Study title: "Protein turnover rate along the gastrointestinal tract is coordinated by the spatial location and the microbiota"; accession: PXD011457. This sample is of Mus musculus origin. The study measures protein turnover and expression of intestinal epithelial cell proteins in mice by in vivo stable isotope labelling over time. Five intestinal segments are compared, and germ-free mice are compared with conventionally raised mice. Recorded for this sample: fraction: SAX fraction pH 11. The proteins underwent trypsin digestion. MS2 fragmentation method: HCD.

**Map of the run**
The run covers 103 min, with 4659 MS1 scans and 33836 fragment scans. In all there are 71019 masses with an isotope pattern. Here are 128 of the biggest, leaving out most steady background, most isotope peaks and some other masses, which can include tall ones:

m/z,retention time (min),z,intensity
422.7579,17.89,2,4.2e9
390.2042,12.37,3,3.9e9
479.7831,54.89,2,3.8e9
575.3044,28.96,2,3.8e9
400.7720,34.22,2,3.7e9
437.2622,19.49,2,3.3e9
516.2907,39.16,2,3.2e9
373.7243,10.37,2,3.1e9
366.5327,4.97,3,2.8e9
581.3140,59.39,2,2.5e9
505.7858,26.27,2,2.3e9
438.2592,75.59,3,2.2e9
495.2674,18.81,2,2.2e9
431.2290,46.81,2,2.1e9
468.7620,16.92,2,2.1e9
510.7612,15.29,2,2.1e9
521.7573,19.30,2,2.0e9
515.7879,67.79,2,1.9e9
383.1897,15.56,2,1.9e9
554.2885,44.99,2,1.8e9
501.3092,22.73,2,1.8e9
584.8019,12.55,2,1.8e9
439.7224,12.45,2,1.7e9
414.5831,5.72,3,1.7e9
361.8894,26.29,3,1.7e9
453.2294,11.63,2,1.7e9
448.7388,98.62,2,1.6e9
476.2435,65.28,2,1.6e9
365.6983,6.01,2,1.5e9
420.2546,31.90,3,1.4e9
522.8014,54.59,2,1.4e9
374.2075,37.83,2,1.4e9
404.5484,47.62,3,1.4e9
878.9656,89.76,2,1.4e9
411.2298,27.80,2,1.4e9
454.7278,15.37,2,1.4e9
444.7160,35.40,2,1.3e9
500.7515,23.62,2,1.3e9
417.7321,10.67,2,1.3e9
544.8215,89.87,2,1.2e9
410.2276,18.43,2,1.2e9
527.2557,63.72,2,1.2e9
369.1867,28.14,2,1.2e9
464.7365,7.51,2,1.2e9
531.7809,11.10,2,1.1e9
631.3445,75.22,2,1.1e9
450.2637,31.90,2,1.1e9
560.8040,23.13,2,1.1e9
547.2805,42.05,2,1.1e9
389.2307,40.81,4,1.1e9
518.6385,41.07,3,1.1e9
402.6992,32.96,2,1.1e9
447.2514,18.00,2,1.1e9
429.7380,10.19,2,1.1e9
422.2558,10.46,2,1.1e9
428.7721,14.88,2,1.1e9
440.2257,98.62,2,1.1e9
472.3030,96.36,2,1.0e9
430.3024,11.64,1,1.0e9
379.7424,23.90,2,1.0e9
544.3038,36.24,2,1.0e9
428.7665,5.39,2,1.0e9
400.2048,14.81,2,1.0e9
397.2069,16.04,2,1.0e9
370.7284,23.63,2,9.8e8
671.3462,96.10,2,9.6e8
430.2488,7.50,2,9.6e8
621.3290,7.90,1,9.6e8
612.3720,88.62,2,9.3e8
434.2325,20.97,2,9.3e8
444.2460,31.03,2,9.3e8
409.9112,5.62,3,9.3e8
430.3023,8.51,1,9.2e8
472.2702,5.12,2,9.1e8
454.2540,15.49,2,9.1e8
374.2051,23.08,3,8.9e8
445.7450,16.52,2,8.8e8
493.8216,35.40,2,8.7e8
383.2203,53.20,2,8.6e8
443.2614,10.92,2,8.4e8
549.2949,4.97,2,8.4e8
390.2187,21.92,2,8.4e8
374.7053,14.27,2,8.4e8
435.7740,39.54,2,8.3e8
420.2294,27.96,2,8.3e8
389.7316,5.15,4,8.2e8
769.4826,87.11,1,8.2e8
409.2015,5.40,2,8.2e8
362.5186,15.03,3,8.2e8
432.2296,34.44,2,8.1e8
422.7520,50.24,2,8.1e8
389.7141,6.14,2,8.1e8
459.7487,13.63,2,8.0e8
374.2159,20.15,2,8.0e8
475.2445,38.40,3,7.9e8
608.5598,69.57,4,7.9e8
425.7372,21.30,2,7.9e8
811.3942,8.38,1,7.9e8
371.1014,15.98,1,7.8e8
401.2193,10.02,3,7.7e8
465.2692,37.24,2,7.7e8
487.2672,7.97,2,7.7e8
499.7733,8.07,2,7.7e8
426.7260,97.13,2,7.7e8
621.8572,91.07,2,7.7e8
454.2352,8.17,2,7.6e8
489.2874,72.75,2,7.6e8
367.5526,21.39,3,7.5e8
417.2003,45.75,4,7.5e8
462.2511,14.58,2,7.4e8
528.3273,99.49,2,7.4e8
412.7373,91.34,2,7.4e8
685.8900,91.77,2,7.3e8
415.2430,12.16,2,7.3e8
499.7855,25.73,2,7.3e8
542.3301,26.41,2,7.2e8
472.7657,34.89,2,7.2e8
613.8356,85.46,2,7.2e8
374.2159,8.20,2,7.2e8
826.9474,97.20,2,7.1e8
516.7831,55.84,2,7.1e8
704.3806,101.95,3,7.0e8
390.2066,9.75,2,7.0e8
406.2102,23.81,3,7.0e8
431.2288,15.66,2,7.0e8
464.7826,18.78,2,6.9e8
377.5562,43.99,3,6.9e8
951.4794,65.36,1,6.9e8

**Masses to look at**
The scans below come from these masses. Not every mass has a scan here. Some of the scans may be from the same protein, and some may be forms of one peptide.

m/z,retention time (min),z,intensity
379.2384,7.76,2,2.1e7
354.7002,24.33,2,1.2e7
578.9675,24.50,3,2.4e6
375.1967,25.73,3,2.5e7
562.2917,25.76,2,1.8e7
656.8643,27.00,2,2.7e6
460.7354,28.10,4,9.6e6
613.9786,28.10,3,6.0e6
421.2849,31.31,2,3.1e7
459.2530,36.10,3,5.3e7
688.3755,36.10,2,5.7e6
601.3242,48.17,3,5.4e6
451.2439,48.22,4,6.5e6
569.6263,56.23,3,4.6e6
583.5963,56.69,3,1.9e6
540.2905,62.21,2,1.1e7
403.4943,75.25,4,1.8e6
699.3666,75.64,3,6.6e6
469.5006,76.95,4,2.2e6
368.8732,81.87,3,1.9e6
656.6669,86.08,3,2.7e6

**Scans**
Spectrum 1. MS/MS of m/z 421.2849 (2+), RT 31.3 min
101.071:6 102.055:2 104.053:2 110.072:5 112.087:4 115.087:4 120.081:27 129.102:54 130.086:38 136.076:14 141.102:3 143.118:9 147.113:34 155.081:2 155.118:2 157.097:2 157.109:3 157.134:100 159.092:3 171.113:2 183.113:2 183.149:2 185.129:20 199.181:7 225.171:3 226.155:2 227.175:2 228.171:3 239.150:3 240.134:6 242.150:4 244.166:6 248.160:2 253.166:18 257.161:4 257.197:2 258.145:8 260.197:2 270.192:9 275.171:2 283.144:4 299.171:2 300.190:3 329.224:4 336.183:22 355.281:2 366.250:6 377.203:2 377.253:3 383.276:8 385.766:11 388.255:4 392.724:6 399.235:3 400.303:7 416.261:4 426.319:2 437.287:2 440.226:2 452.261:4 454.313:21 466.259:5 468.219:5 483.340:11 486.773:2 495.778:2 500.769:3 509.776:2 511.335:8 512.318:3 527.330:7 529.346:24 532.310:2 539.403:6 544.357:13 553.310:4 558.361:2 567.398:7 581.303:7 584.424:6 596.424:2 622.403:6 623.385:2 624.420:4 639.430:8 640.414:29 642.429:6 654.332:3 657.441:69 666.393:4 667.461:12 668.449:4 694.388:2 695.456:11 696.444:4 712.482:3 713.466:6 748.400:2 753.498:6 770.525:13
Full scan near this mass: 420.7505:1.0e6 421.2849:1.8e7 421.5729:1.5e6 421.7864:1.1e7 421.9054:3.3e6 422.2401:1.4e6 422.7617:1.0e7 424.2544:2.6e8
Match: ALLRLQK
Chance of being right: 0.99
Marked peaks: {"101.071": "immonium Q", "112.087": "immonium R-17", "129.102": "y1-18", "130.086": "y1-17", "147.113": "y1", "157.134": "a2", "185.129": "b2", "199.181": "int LL-28", "227.175": "int LL", "242.150": "int LQ", "257.161": "y2-18", "258.145": "y2-17", "270.192": "int LR", "275.171": "y2", "329.224": "y5^2", "377.253": "y6-17^2", "383.276": "int LLR", "385.766": "y6^2", "388.255": "y3", "426.319": "a4", "437.287": "b4-17", "454.313": "b4", "511.335": "int LRLQ", "527.330": "y4-17", "539.403": "a5", "544.357": "y4", "567.398": "b5", "640.414": "y5-17", "657.441": "y5", "667.461": "a6", "695.456": "b6", "753.498": "y6-17", "770.525": "y6"}

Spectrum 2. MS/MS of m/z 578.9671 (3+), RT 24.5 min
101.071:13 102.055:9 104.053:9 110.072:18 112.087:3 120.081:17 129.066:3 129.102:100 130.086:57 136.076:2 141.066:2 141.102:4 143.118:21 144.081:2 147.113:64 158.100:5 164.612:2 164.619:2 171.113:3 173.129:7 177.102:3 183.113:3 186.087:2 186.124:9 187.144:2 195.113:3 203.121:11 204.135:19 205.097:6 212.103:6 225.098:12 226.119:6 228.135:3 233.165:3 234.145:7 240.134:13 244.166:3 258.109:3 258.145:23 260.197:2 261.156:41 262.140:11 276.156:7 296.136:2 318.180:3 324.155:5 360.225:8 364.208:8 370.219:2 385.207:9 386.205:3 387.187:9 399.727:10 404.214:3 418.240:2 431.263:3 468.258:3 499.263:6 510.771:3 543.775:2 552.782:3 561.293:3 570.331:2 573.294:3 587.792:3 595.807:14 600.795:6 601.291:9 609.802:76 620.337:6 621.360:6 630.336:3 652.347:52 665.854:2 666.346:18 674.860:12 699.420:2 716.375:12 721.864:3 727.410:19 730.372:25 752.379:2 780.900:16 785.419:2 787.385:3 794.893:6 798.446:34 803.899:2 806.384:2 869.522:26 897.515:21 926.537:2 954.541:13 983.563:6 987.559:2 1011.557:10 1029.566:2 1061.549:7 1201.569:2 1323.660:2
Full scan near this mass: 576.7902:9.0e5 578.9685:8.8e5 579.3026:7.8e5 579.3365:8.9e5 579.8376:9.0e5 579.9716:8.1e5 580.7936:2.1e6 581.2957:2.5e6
Match: VNRENRSFTNIQEK
Chance of being right: 0.99
Marked peaks: {"101.071": "immonium Q", "102.055": "immonium E", "112.087": "immonium R-17", "120.081": "immonium F", "129.102": "y1-18", "130.086": "y1-17", "147.113": "y1", "177.102": "b3-17^2", "186.124": "a2", "258.145": "y2-18", "276.156": "y2", "370.219": "b3", "385.207": "b6^2", "386.205": "y3-18", "387.187": "y3-17", "404.214": "y3", "499.263": "b4", "543.775": "b9-18^2", "552.782": "b9^2", "573.294": "precursor-17^3", "600.795": "b10-18^2", "601.291": "b10-17^2", "609.802": "b10^2", "666.346": "b11^2", "721.864": "b12-17^2", "730.372": "b12^2", "752.379": "b6-17", "794.893": "b13^2", "1201.569": "b10-17"}

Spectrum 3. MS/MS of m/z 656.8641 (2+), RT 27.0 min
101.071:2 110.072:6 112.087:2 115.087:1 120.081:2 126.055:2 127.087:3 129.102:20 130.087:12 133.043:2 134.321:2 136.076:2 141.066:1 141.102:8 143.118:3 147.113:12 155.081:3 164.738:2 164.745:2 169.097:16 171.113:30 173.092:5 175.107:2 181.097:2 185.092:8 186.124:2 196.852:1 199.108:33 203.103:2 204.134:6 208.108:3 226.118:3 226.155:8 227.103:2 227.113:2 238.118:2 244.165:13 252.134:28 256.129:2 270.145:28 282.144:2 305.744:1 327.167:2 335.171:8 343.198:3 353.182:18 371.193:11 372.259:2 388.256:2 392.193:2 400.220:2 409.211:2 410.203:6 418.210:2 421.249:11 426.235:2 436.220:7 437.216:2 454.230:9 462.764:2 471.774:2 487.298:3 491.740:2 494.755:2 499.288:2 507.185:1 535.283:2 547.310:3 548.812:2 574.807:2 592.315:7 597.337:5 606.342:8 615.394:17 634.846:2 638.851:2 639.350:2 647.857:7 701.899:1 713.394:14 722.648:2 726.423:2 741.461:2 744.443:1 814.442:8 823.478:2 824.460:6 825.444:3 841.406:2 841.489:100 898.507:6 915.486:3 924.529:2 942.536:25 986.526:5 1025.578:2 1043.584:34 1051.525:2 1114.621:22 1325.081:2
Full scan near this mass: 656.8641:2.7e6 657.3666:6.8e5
Match: TPATTPEARALGK
Chance of being right: 0.99
Marked peaks: {"112.087": "immonium R-17", "129.102": "y1-18", "130.087": "y1-17", "141.102": "int PA-28", "147.113": "y1", "155.081": "int AT-18", "169.097": "int PA", "171.113": "a2", "173.092": "int AT", "175.107": "int TT-28", "181.097": "b2-18", "185.092": "int TT-18", "186.124": "y2-18", "199.108": "b2", "203.103": "int TT", "204.134": "y2", "227.103": "int PE", "252.134": "b3-18", "270.145": "b3", "343.198": "a4", "353.182": "b4-18", "371.193": "b4", "388.256": "y4", "421.249": "y8^2", "454.230": "b5-18", "462.764": "y9-18^2", "471.774": "y9^2", "548.812": "y11-18^2", "574.807": "b12-18^2", "597.337": "y12-18^2", "606.342": "y12^2", "615.394": "y6", "647.857": "precursor-18^2", "726.423": "y7-18", "744.443": "y7", "823.478": "y8-18", "824.460": "y8-17", "841.489": "y8", "924.529": "y9-18", "942.536": "y9", "1025.578": "y10-18", "1043.584": "y10", "1114.621": "y11"}

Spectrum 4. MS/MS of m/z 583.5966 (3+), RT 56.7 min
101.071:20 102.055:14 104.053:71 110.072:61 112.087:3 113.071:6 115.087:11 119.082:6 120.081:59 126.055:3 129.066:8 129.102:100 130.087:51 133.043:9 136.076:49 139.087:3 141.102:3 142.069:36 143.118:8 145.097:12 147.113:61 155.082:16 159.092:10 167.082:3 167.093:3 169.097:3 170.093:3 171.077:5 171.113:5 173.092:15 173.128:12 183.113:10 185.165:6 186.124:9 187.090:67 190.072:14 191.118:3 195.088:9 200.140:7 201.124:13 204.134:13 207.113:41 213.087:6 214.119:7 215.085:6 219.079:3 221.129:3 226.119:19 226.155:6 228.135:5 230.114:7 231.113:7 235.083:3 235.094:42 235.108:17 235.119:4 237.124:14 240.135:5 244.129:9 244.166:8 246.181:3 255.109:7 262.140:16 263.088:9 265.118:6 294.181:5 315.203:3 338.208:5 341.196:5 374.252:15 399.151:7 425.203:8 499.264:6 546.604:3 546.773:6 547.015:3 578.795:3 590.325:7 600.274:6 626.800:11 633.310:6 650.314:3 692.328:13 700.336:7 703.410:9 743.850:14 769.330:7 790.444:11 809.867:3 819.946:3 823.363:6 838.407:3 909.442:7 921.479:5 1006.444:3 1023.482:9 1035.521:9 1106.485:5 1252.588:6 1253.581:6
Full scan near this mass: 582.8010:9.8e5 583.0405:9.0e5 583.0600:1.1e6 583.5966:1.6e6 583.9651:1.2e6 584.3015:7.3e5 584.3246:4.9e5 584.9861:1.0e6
Match: MMSFTQNAREQYDK
Chance of being right: 0.99
Marked peaks: {"101.071": "immonium Q", "102.055": "immonium E", "104.053": "immonium M", "112.087": "immonium R-17", "120.081": "immonium F", "129.102": "y1-18", "130.087": "y1-17", "136.076": "immonium Y", "147.113": "y1", "235.094": "a2", "244.129": "y2-18", "262.140": "y2", "263.088": "b2", "425.203": "y3", "626.800": "y10^2", "700.336": "y11^2", "743.850": "y12^2", "838.407": "y6", "909.442": "y7", "1023.482": "y8", "1252.588": "y10", "1253.581": "y10 13C"}

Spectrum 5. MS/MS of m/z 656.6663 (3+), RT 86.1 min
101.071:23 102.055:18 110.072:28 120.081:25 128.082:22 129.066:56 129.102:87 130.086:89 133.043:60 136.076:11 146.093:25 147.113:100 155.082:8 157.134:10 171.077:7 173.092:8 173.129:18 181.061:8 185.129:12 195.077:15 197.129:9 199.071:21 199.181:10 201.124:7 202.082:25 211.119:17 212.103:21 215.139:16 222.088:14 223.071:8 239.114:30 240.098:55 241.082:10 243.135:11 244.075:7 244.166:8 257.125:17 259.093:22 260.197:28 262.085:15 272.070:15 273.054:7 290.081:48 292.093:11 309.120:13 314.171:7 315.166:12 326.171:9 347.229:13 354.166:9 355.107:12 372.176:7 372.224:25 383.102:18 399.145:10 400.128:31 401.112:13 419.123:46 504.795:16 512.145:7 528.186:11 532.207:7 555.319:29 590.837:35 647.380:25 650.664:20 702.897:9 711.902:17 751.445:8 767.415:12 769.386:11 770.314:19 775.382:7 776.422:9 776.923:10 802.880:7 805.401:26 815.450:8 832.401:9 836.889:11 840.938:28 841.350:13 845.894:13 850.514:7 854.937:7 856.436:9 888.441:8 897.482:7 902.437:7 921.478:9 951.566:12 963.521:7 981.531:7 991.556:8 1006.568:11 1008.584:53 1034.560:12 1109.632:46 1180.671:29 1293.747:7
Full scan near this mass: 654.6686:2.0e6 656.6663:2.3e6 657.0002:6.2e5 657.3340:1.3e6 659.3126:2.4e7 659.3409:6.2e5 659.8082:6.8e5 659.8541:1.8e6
Match: QQC[+57.0215]EELATGTVRTFSLK
Chance of being right: 0.99
Marked peaks: {"101.071": "a1", "102.055": "immonium E", "120.081": "immonium F", "129.102": "y1-18", "130.086": "y1-17", "133.043": "immonium C(cam)", "147.113": "y1", "155.082": "int AT-18", "157.134": "int LA-28", "173.092": "int AT", "173.129": "int TV-28", "185.129": "int LA", "201.124": "int TV", "215.139": "int EL-28", "239.114": "b2-18", "240.098": "b2-17", "241.082": "int EE-18", "243.135": "int EL", "257.125": "b2", "259.093": "int EE", "260.197": "y2", "262.085": "int C[+57.0215]E-28", "272.070": "int C[+57.0215]E-18", "290.081": "int C[+57.0215]E", "314.171": "int ELA", "347.229": "y3", "354.166": "int EEL-18", "372.176": "int EEL", "399.145": "b3-18", "400.128": "b3-17", "401.112": "int C[+57.0215]EE-18", "419.123": "int C[+57.0215]EE", "504.795": "y9^2", "528.186": "b4-18", "532.207": "int C[+57.0215]EEL", "555.319": "y10^2", "590.837": "y11^2", "647.380": "y12^2", "650.664": "precursor-18^3", "702.897": "y13-18^2", "711.902": "y13^2", "751.445": "y6", "767.415": "y14-18^2", "770.314": "b6-18", "776.422": "y14^2", "776.923": "y14^2 13C", "802.880": "b14-17^2", "841.350": "b7-18", "845.894": "b15-18^2", "850.514": "y7", "856.436": "y15^2", "902.437": "b16-18^2", "951.566": "y8", "991.556": "y9-17", "1008.584": "y9", "1109.632": "y10", "1180.671": "y11", "1293.747": "y12"}

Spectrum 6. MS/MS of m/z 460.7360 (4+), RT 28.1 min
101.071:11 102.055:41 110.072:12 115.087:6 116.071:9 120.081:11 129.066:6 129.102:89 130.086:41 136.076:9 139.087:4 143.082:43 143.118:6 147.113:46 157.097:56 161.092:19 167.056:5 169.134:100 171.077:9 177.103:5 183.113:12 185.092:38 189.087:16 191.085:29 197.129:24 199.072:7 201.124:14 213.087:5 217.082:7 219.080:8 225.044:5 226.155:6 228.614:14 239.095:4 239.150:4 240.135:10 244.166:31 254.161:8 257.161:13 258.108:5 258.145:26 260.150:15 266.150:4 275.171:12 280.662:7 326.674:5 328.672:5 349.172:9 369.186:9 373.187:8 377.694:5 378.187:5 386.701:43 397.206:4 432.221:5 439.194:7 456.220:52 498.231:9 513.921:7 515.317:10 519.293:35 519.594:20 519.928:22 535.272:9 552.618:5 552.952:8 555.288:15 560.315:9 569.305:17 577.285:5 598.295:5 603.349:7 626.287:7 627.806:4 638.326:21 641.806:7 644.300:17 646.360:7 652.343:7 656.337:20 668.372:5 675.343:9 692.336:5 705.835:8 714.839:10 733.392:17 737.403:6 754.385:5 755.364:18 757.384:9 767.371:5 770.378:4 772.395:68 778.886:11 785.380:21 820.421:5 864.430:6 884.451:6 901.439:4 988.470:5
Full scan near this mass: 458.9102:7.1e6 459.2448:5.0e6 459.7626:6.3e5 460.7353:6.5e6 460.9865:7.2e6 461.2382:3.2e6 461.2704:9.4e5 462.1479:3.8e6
Match: SPVPRSDISEPDREQK
Chance of being right: 0.99
Marked peaks: {"101.071": "immonium Q", "102.055": "immonium E", "129.102": "y1-18", "130.086": "y1-17", "147.113": "y1", "157.097": "a2", "185.092": "b2", "257.161": "y2-18", "258.145": "y2-17", "266.150": "b3-18", "275.171": "y2", "280.662": "y4^2", "369.186": "int PDR", "377.694": "y6-18^2", "378.187": "y6-17^2", "386.701": "y6^2", "456.220": "int PRSD", "498.231": "int EPDR", "519.594": "y13^3", "519.928": "y13^3 13C", "552.618": "y14^3", "552.952": "y14^3 13C", "560.315": "y4", "569.305": "int PRSDI", "626.287": "int PDREQ", "652.343": "int PVPRSD", "656.337": "int PRSDIS", "675.343": "y5", "754.385": "y6-18", "755.364": "y6-17", "770.378": "y13-17^2", "772.395": "y6", "778.886": "y13^2", "901.439": "y7", "988.470": "y8"}

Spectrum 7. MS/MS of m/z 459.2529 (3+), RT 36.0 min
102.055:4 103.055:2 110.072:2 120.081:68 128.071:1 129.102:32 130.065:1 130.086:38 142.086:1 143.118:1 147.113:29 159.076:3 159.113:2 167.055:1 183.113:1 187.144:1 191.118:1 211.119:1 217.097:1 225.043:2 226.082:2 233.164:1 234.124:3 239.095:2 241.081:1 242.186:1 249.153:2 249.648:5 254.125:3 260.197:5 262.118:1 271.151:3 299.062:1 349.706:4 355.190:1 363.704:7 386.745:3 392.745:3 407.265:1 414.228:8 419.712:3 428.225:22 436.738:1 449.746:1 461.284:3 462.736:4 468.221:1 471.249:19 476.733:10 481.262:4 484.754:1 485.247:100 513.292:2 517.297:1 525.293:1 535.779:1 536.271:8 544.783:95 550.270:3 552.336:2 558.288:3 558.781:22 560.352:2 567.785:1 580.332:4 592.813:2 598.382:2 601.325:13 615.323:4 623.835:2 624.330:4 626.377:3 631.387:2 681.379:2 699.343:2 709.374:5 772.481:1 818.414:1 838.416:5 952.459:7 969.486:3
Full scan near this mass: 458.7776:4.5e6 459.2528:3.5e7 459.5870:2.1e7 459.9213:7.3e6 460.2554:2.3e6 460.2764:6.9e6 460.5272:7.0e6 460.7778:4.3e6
Match: NRARVEENFLK
Chance of being right: 0.99
Marked peaks: {"102.055": "immonium E", "120.081": "immonium F", "129.102": "y1-18", "130.086": "y1-17", "147.113": "y1", "234.124": "int NF-28", "242.186": "y2-18", "249.648": "b4^2", "254.125": "b2-17", "260.197": "y2", "262.118": "int NF", "271.151": "b2", "355.190": "b6-17^2", "363.704": "b6^2", "407.265": "y3", "419.712": "b7-17^2", "428.225": "b7^2", "476.733": "b8-17^2", "481.262": "b4-17", "485.247": "b8^2", "550.270": "b9-17^2", "558.781": "b9^2", "580.332": "b5-17", "615.323": "b10^2", "709.374": "b6-17", "838.416": "b7-17", "952.459": "b8-17", "969.486": "b8"}

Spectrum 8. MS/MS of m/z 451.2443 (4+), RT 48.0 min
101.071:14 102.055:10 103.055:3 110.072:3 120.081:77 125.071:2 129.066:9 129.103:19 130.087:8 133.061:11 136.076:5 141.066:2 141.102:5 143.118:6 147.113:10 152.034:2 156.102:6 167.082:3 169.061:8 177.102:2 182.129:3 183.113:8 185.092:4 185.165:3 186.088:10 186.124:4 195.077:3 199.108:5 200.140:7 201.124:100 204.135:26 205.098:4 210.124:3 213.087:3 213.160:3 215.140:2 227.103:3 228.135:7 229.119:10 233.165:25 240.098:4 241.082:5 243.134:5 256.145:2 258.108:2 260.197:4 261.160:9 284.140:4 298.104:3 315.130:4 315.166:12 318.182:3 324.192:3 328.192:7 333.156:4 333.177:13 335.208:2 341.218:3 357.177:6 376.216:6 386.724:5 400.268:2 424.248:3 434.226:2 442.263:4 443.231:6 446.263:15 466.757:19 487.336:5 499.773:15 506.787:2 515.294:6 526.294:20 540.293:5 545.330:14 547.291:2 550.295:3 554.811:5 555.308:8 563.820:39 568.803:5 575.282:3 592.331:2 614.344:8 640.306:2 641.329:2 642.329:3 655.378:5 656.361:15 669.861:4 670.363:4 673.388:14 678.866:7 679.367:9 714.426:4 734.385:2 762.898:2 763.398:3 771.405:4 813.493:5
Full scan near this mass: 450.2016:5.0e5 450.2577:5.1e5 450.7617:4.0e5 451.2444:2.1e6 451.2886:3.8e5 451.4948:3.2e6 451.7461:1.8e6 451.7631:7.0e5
Match: LFGQETPEQREARIK
Chance of being right: 0.99
Marked peaks: {"101.071": "immonium Q", "102.055": "immonium E", "120.081": "immonium F", "129.103": "y1-18", "130.087": "y1-17", "147.113": "y1", "200.140": "y3-17^2", "233.165": "a2", "260.197": "y2", "261.160": "b2", "315.130": "int GQE", "318.182": "b3", "333.156": "int FGQ", "376.216": "y9^3", "442.263": "y7-17^2", "487.336": "y4", "515.294": "y8^2", "547.291": "a5", "554.811": "y9-18^2", "555.308": "y9-17^2", "563.820": "y9^2", "575.282": "b5", "614.344": "y10^2", "640.306": "int PEQRE", "669.861": "y11-18^2", "670.363": "y11-18^2 13C", "678.866": "y11^2", "679.367": "y11^2 13C", "734.385": "y12-17^2", "762.898": "y13-17^2", "763.398": "y13-17^2 13C", "771.405": "y13^2"}

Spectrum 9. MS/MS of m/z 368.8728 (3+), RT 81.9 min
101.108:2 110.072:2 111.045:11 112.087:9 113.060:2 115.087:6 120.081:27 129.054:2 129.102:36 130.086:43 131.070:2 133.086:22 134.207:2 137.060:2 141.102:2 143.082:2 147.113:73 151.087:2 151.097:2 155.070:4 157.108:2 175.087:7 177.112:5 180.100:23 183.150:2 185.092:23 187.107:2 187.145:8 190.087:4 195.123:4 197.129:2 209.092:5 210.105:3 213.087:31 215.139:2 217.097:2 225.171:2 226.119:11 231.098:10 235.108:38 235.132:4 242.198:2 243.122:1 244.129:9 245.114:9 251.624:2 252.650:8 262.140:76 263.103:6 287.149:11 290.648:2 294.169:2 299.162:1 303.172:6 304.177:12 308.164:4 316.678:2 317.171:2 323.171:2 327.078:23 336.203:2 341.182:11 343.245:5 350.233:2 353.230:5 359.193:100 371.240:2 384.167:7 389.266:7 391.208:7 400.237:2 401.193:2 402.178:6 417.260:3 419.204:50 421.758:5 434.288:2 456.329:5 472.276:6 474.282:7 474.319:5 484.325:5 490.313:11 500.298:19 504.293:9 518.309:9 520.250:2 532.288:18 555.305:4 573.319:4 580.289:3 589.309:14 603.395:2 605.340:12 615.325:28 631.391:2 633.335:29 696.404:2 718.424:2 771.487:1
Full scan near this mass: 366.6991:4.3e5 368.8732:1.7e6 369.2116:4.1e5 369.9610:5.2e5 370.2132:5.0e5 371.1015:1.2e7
Match: DFRITLPDK
Chance of being right: 0.99
Marked peaks: {"101.108": "immonium K", "112.087": "immonium R-17", "120.081": "immonium F", "129.102": "y1-18", "130.086": "y1-17", "147.113": "y1", "180.100": "y3^2", "185.092": "int PD-28", "187.145": "int IT-28", "197.129": "int IT-18", "210.105": "b3^2", "213.087": "int PD", "215.139": "int IT", "235.108": "a2", "244.129": "y2-18", "245.114": "y2-17", "262.140": "y2", "263.103": "b2", "304.177": "int FR", "308.164": "b5-18^2", "317.171": "b5^2", "341.182": "y3-18", "353.230": "int RIT-18", "359.193": "y3", "371.240": "int RIT", "391.208": "a3", "401.193": "b3-18", "402.178": "b3-17", "417.260": "int FRI", "419.204": "b3", "421.758": "y7^2", "472.276": "y4", "484.325": "int RITL", "504.293": "a4", "518.309": "int FRIT", "532.288": "b4", "573.319": "y5", "605.340": "a5", "615.325": "b5-18", "633.335": "b5"}

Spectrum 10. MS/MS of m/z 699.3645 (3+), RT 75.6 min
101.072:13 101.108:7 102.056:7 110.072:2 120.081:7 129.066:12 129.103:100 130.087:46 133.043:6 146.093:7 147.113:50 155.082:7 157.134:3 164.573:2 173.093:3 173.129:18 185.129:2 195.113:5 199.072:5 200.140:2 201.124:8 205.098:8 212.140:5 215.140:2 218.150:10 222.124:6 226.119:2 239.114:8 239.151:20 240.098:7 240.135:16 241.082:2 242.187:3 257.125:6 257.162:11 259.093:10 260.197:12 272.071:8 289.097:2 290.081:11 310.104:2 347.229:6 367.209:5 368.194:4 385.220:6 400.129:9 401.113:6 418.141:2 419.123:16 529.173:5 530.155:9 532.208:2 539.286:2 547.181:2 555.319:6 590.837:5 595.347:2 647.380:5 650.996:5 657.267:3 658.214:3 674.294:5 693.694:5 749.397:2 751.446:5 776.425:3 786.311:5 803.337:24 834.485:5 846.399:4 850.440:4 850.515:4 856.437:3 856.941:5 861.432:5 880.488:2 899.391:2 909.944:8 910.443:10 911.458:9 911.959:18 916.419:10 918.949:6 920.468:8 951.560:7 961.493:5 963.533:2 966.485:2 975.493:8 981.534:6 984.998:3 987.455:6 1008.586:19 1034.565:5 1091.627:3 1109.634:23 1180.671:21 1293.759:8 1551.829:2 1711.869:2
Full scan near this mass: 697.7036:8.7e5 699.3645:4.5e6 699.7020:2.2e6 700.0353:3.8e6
Compared with scan 5, the neutral mass is about 128.09 Da heavier. Recurring here: scan 5's y10, y10^2, y11, y11^2, y12, y12^2, y14^2 and y15^2. Shifted by that mass: scan 5's b2 to 385.220 (b3 here).
Match: KQQC[+57.0215]EELATGTVRTFSLK
Chance of being right: 0.99
Marked peaks: {"101.072": "immonium Q", "101.108": "a1", "102.056": "immonium E", "120.081": "immonium F", "129.103": "y1-18", "130.087": "y1-17", "133.043": "immonium C(cam)", "147.113": "y1", "155.082": "int AT-18", "157.134": "int LA-28", "173.093": "int AT", "173.129": "int TV-28", "185.129": "int LA", "201.124": "int TV", "239.151": "b2-18", "240.135": "b2-17", "241.082": "int EE-18", "242.187": "y2-18", "257.125": "int QQ", "257.162": "b2", "259.093": "int EE", "260.197": "y2", "272.071": "int C[+57.0215]E-18", "289.097": "int QC[+57.0215]", "290.081": "int C[+57.0215]E", "347.229": "y3", "367.209": "b3-18", "368.194": "b3-17", "385.220": "b3", "400.129": "int QC[+57.0215]E-18", "401.113": "int C[+57.0215]EE-18", "418.141": "int QC[+57.0215]E", "419.123": "int C[+57.0215]EE", "532.208": "int C[+57.0215]EEL", "547.181": "int QC[+57.0215]EE", "555.319": "y10^2", "590.837": "y11^2", "595.347": "y5", "647.380": "y12^2", "657.267": "b5-17", "674.294": "b5", "693.694": "precursor-17^3", "751.446": "y6", "776.425": "y14^2", "786.311": "b6-17", "803.337": "b6", "850.515": "y7", "856.437": "y15^2", "856.941": "y15^2 13C", "899.391": "b7-17", "909.944": "b16-18^2", "910.443": "b16-17^2", "911.458": "y16-18^2", "911.959": "y16-17^2", "916.419": "b7", "918.949": "b16^2", "920.468": "y16^2", "951.560": "y8", "966.485": "b17-18^2", "975.493": "b17^2", "987.455": "b8", "1008.586": "y9", "1091.627": "y10-18", "1109.634": "y10", "1180.671": "y11", "1293.759": "y12", "1551.829": "y14", "1711.869": "y15"}

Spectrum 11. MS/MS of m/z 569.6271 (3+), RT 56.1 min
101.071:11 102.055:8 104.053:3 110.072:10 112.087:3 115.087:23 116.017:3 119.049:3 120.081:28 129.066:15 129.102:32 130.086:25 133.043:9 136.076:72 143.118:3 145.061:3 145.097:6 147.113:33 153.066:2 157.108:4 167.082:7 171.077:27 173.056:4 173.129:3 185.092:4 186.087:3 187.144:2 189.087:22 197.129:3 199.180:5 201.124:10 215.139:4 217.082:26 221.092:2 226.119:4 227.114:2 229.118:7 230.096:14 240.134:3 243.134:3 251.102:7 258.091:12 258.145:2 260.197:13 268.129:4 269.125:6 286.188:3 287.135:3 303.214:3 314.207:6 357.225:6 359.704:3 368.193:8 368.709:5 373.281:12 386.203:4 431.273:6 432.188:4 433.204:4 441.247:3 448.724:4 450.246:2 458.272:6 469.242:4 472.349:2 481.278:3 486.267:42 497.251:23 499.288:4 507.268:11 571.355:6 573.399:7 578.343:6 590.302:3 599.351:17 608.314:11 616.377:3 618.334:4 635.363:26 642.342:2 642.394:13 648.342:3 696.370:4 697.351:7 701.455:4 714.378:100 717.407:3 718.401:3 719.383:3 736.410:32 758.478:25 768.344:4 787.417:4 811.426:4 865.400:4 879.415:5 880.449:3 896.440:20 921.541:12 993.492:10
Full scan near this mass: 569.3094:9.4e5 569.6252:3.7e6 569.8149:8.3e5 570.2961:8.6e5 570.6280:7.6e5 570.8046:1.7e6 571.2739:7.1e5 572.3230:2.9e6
Match: RSLELDPC[+57.0215]TGFQRK
Chance of being right: 0.99
Marked peaks: {"101.071": "immonium Q", "102.055": "immonium E", "112.087": "immonium R-17", "120.081": "immonium F", "129.102": "y1-18", "130.086": "y1-17", "133.043": "immonium C(cam)", "147.113": "y1", "173.129": "int SL-28", "201.124": "int SL", "215.139": "int LE-28", "227.114": "b2-17", "229.118": "int LD", "230.096": "int PC[+57.0215]-28", "243.134": "int LE", "258.091": "int PC[+57.0215]", "286.188": "y2-17", "303.214": "y2", "357.225": "b3", "359.704": "y6-18^2", "368.709": "y6^2", "431.273": "y3", "448.724": "y7^2", "458.272": "a4", "469.242": "b4-17", "486.267": "b4", "497.251": "y8^2", "571.355": "a5", "578.343": "y4", "599.351": "b5", "618.334": "y5-17", "635.363": "y5", "696.370": "b6-18", "697.351": "b6-17", "714.378": "b6", "718.401": "y6-18", "719.383": "y6-17", "736.410": "y6", "811.426": "b7", "879.415": "y7-17", "896.440": "y7", "993.492": "y8"}

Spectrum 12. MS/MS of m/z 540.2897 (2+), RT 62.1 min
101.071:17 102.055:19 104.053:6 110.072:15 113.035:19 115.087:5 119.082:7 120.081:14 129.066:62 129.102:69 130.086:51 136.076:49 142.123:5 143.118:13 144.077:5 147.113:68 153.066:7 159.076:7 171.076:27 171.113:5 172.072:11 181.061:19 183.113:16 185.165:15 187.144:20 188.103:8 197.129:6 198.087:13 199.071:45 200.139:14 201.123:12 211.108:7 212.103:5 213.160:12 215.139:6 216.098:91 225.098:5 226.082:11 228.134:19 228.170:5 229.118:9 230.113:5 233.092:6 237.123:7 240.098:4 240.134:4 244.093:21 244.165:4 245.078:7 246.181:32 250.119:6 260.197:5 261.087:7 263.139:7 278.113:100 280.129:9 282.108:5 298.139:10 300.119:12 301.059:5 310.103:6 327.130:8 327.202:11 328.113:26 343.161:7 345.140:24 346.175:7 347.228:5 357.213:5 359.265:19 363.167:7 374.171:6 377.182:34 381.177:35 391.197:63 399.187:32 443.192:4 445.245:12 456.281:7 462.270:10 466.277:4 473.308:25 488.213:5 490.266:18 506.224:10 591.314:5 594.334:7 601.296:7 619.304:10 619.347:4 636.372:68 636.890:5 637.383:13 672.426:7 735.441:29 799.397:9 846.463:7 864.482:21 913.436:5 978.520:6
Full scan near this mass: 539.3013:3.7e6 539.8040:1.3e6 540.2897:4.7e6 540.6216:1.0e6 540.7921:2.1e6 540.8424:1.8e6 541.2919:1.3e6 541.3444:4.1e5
Match: TNEVYNLVK
Chance of being right: 0.99
Marked peaks: {"102.055": "immonium E", "129.102": "y1-18", "130.086": "y1-17", "136.076": "immonium Y", "147.113": "y1", "188.103": "a2", "198.087": "b2-18", "199.071": "b2-17", "216.098": "b2", "228.170": "y2-18", "246.181": "y2", "327.130": "b3-18", "327.202": "int NLV", "328.113": "b3-17", "343.161": "int NEV", "345.140": "b3", "359.265": "y3", "377.182": "int VYN", "391.197": "int YNL", "456.281": "y4-17", "473.308": "y4", "490.266": "int VYNL", "506.224": "int NEVY", "619.347": "y5-17", "636.372": "y5", "735.441": "y6", "864.482": "y7", "978.520": "y8"}
Likely co-fragmented peptide: DAVRELDNLQYRK/3 at m/z 540.62, with y3 466.277, y4 594.334, b7 799.397, b8 913.436

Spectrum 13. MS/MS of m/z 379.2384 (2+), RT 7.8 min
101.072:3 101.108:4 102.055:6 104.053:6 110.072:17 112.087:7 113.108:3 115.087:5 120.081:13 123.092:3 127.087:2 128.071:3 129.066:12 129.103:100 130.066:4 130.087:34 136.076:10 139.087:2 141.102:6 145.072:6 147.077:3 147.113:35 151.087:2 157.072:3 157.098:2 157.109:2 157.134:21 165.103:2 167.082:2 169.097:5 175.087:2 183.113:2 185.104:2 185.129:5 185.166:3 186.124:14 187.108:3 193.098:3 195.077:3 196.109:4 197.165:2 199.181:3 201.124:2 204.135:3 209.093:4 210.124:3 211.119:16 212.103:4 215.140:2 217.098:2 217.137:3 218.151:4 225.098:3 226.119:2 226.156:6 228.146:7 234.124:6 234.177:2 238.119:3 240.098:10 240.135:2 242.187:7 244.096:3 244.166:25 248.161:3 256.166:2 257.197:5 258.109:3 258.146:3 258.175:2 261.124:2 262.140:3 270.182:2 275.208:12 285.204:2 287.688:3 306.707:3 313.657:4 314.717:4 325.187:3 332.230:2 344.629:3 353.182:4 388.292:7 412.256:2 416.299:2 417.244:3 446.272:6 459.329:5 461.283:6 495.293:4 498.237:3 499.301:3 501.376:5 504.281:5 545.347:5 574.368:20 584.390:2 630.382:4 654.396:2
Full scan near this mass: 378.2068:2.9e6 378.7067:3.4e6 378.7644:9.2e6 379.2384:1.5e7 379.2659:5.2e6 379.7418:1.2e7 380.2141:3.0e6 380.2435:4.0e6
Match: not identified

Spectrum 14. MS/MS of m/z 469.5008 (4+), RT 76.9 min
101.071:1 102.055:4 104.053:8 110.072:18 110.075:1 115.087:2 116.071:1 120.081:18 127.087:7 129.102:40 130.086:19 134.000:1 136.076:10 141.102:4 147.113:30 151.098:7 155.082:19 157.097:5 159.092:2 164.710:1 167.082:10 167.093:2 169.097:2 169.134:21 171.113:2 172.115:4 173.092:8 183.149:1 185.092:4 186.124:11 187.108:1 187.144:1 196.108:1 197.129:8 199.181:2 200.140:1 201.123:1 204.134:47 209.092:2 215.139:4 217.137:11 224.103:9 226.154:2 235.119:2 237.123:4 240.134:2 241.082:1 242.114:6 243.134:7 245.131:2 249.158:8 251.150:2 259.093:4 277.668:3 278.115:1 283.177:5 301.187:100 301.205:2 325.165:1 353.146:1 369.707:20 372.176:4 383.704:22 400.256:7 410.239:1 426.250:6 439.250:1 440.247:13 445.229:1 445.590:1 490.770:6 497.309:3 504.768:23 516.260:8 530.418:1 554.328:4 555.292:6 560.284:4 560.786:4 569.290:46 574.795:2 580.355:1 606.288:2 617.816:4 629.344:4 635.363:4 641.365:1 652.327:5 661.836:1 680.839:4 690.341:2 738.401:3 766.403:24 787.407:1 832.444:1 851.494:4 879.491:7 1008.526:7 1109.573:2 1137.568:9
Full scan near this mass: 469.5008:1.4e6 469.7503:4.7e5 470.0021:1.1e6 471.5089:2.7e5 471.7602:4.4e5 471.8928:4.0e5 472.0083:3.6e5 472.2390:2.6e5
Match: MLDRLHLEEPSGPVPGK
Chance of being right: 0.99
Marked peaks: {"102.055": "immonium E", "104.053": "immonium M", "110.072": "immonium H", "127.087": "int GP-28", "129.102": "y1-18", "130.086": "y1-17", "147.113": "y1", "151.098": "y3^2", "155.082": "int GP", "157.097": "int PS-28", "167.082": "int PS-18", "169.134": "int PV-28", "185.092": "int PS", "186.124": "y2-18", "187.108": "y2-17", "197.129": "int PV", "204.134": "y2", "215.139": "int LE-28", "217.137": "a2", "224.103": "int PSG-18", "241.082": "int EE-18", "242.114": "int PSG", "243.134": "int LE", "245.131": "b2", "249.158": "y5^2", "251.150": "int LH", "259.093": "int EE", "277.668": "y6^2", "283.177": "y3-18", "301.187": "y3", "369.707": "y8^2", "372.176": "int LEE", "383.704": "b6^2", "400.256": "y4", "440.247": "b7^2", "497.309": "y5", "504.768": "b8^2", "516.260": "b4", "554.328": "y6", "555.292": "y11^2", "560.284": "b9-18^2", "560.786": "b9-18^2 13C", "569.290": "b9^2", "617.816": "b10^2", "629.344": "b5", "641.365": "y7", "652.327": "b11-18^2", "680.839": "b12-18^2", "766.403": "b6", "851.494": "a7", "879.491": "b7", "1008.526": "b8", "1109.573": "y11", "1137.568": "b9"}

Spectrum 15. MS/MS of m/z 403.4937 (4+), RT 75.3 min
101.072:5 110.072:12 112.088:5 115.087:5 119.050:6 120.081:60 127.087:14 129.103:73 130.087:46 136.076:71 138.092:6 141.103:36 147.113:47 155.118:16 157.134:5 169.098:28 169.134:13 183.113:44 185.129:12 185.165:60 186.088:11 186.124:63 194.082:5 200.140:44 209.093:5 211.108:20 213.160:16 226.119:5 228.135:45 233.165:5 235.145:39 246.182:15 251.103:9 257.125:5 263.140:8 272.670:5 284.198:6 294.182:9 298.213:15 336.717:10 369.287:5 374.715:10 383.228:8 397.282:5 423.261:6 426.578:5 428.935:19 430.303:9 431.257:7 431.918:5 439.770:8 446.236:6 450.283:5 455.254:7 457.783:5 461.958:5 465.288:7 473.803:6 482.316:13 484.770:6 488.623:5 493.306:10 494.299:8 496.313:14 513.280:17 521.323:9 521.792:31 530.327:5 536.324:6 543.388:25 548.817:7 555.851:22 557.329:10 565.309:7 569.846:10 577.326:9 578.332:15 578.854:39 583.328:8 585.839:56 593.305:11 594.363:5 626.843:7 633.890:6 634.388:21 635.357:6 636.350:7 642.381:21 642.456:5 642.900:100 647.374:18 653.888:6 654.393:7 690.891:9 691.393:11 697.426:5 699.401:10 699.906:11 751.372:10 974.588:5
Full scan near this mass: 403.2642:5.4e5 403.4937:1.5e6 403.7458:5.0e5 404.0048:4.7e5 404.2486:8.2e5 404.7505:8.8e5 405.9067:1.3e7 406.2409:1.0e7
Match: VLNLGQALERRVNK at M+1
Chance of being right: 0.99
Marked peaks: {"101.072": "immonium Q", "112.088": "immonium R-17", "129.103": "y1-18", "130.087": "y1-17", "147.113": "y1", "185.165": "a2", "213.160": "b2", "336.717": "y5^2", "423.261": "b4-17", "457.783": "y7^2", "488.623": "b13^3", "493.306": "y8^2", "548.817": "y9-17^2", "557.329": "y9^2", "577.326": "y10-17^2", "585.839": "y10^2", "642.381": "y11^2", "690.891": "y12-17^2", "691.393": "y12-17^2 13C", "699.401": "y12^2", "699.906": "y12^2 13C"}

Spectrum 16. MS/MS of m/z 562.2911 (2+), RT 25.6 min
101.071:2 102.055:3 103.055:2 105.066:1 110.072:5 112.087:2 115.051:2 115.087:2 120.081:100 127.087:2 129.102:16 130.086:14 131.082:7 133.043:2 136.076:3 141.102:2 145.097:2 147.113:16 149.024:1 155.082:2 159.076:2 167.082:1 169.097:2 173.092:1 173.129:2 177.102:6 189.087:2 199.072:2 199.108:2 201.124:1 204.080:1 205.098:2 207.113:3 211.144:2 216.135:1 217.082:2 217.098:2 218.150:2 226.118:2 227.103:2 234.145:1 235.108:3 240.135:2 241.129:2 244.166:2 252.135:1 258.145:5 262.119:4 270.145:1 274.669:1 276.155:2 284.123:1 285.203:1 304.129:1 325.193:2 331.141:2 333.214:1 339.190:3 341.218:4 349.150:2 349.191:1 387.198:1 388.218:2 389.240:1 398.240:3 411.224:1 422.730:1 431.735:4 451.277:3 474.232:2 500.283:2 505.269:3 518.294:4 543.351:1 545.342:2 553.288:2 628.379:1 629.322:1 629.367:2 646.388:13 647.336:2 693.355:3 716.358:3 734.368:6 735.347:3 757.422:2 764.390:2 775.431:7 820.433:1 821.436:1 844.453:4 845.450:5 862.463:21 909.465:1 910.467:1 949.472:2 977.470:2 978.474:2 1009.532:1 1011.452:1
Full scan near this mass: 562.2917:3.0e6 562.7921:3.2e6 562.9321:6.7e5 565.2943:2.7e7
Match: GGFSETRIEK
Chance of being right: 0.99
Marked peaks: {"102.055": "immonium E", "112.087": "immonium R-17", "115.051": "b2", "120.081": "immonium F", "129.102": "y1-18", "130.086": "y1-17", "147.113": "y1", "177.102": "int GF-28", "189.087": "int SE-28", "199.072": "int SE-18", "205.098": "int GF", "207.113": "int FS-28", "217.082": "int SE", "217.098": "int FS-18", "235.108": "int FS", "258.145": "y2-18", "262.119": "b3", "276.155": "y2", "331.141": "b4-18", "349.150": "b4", "387.198": "int ETR", "388.218": "y6^2", "389.240": "y3", "422.730": "y7-18^2", "431.735": "y7^2", "474.232": "int SETR", "500.283": "int ETRI", "505.269": "y8^2", "545.342": "y4", "553.288": "precursor-18^2", "628.379": "y5-18", "629.367": "y5-17", "646.388": "y5", "735.347": "b7", "757.422": "y6-18", "775.431": "y6", "844.453": "y7-18", "862.463": "y7", "949.472": "a9", "977.470": "b9", "978.474": "b9 13C", "1009.532": "y8"}
Likely co-fragmented peptide: ISC[+57.0215]AGPQTYK/2 at m/z 562.77, with b2 201.124, y3 411.224, y6 693.355, y7 764.390, y9 1011.452

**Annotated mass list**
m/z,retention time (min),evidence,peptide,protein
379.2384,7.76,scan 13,no label,-
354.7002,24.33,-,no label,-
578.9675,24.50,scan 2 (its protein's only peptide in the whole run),VNRENRSFTNIQEK,Dmac2 (rests on one peptide)
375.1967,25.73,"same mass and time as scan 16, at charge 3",GGFSETRIEK,Epb41l1
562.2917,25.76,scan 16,GGFSETRIEK,Epb41l1
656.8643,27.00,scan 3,TPATTPEARALGK,Thoc2
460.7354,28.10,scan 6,SPVPRSDISEPDREQK,Thoc2
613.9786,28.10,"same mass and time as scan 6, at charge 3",SPVPRSDISEPDREQK,Thoc2
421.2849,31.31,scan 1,ALLRLQK,Ccdc47
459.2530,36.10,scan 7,NRARVEENFLK,Ccdc47
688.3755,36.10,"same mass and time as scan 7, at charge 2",NRARVEENFLK,Ccdc47
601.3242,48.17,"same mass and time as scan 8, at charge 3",LFGQETPEQREARIK,Snx4
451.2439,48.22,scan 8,LFGQETPEQREARIK,Snx4
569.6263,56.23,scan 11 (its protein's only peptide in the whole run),RSLELDPC[+57.0215]TGFQRK,Parn (rests on one peptide)
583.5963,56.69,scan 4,MMSFTQNAREQYDK,Diaph2
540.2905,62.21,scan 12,TNEVYNLVK,Ripk3
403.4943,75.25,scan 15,VLNLGQALERRVNK at M+1,Thoc2
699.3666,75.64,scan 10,KQQC[+57.0215]EELATGTVRTFSLK,Snx4
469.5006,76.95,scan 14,MLDRLHLEEPSGPVPGK,Ripk3
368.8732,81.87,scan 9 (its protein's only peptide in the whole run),DFRITLPDK,Tmem51 (rests on one peptide)
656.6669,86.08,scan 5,QQC[+57.0215]EELATGTVRTFSLK,Snx4

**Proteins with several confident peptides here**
- Scans 1 and 7: 2 peptides of PAT complex subunit CCDC47 (Ccdc47, Q9D024). These scans cover residues 268-274 and 409-419 of its 483 residues.
- Scans 3, 6 and 15: 3 peptides of THO complex subunit 2 (Thoc2, B1AZI6). These scans cover residues 1137-1150, 1285-1297 and 1393-1408 of its 1594 residues.
- Scans 5, 8 and 10: 3 peptides of Sorting nexin-4 (Snx4, Q91YJ2). These scans cover residues 339-356 and 362-376 of its 450 residues.
- Scans 12 and 14: 2 peptides of Receptor-interacting serine/threonine-protein kinase 3 (Ripk3, Q9QZL0). These scans cover residues 288-296 and 343-359 of its 486 residues.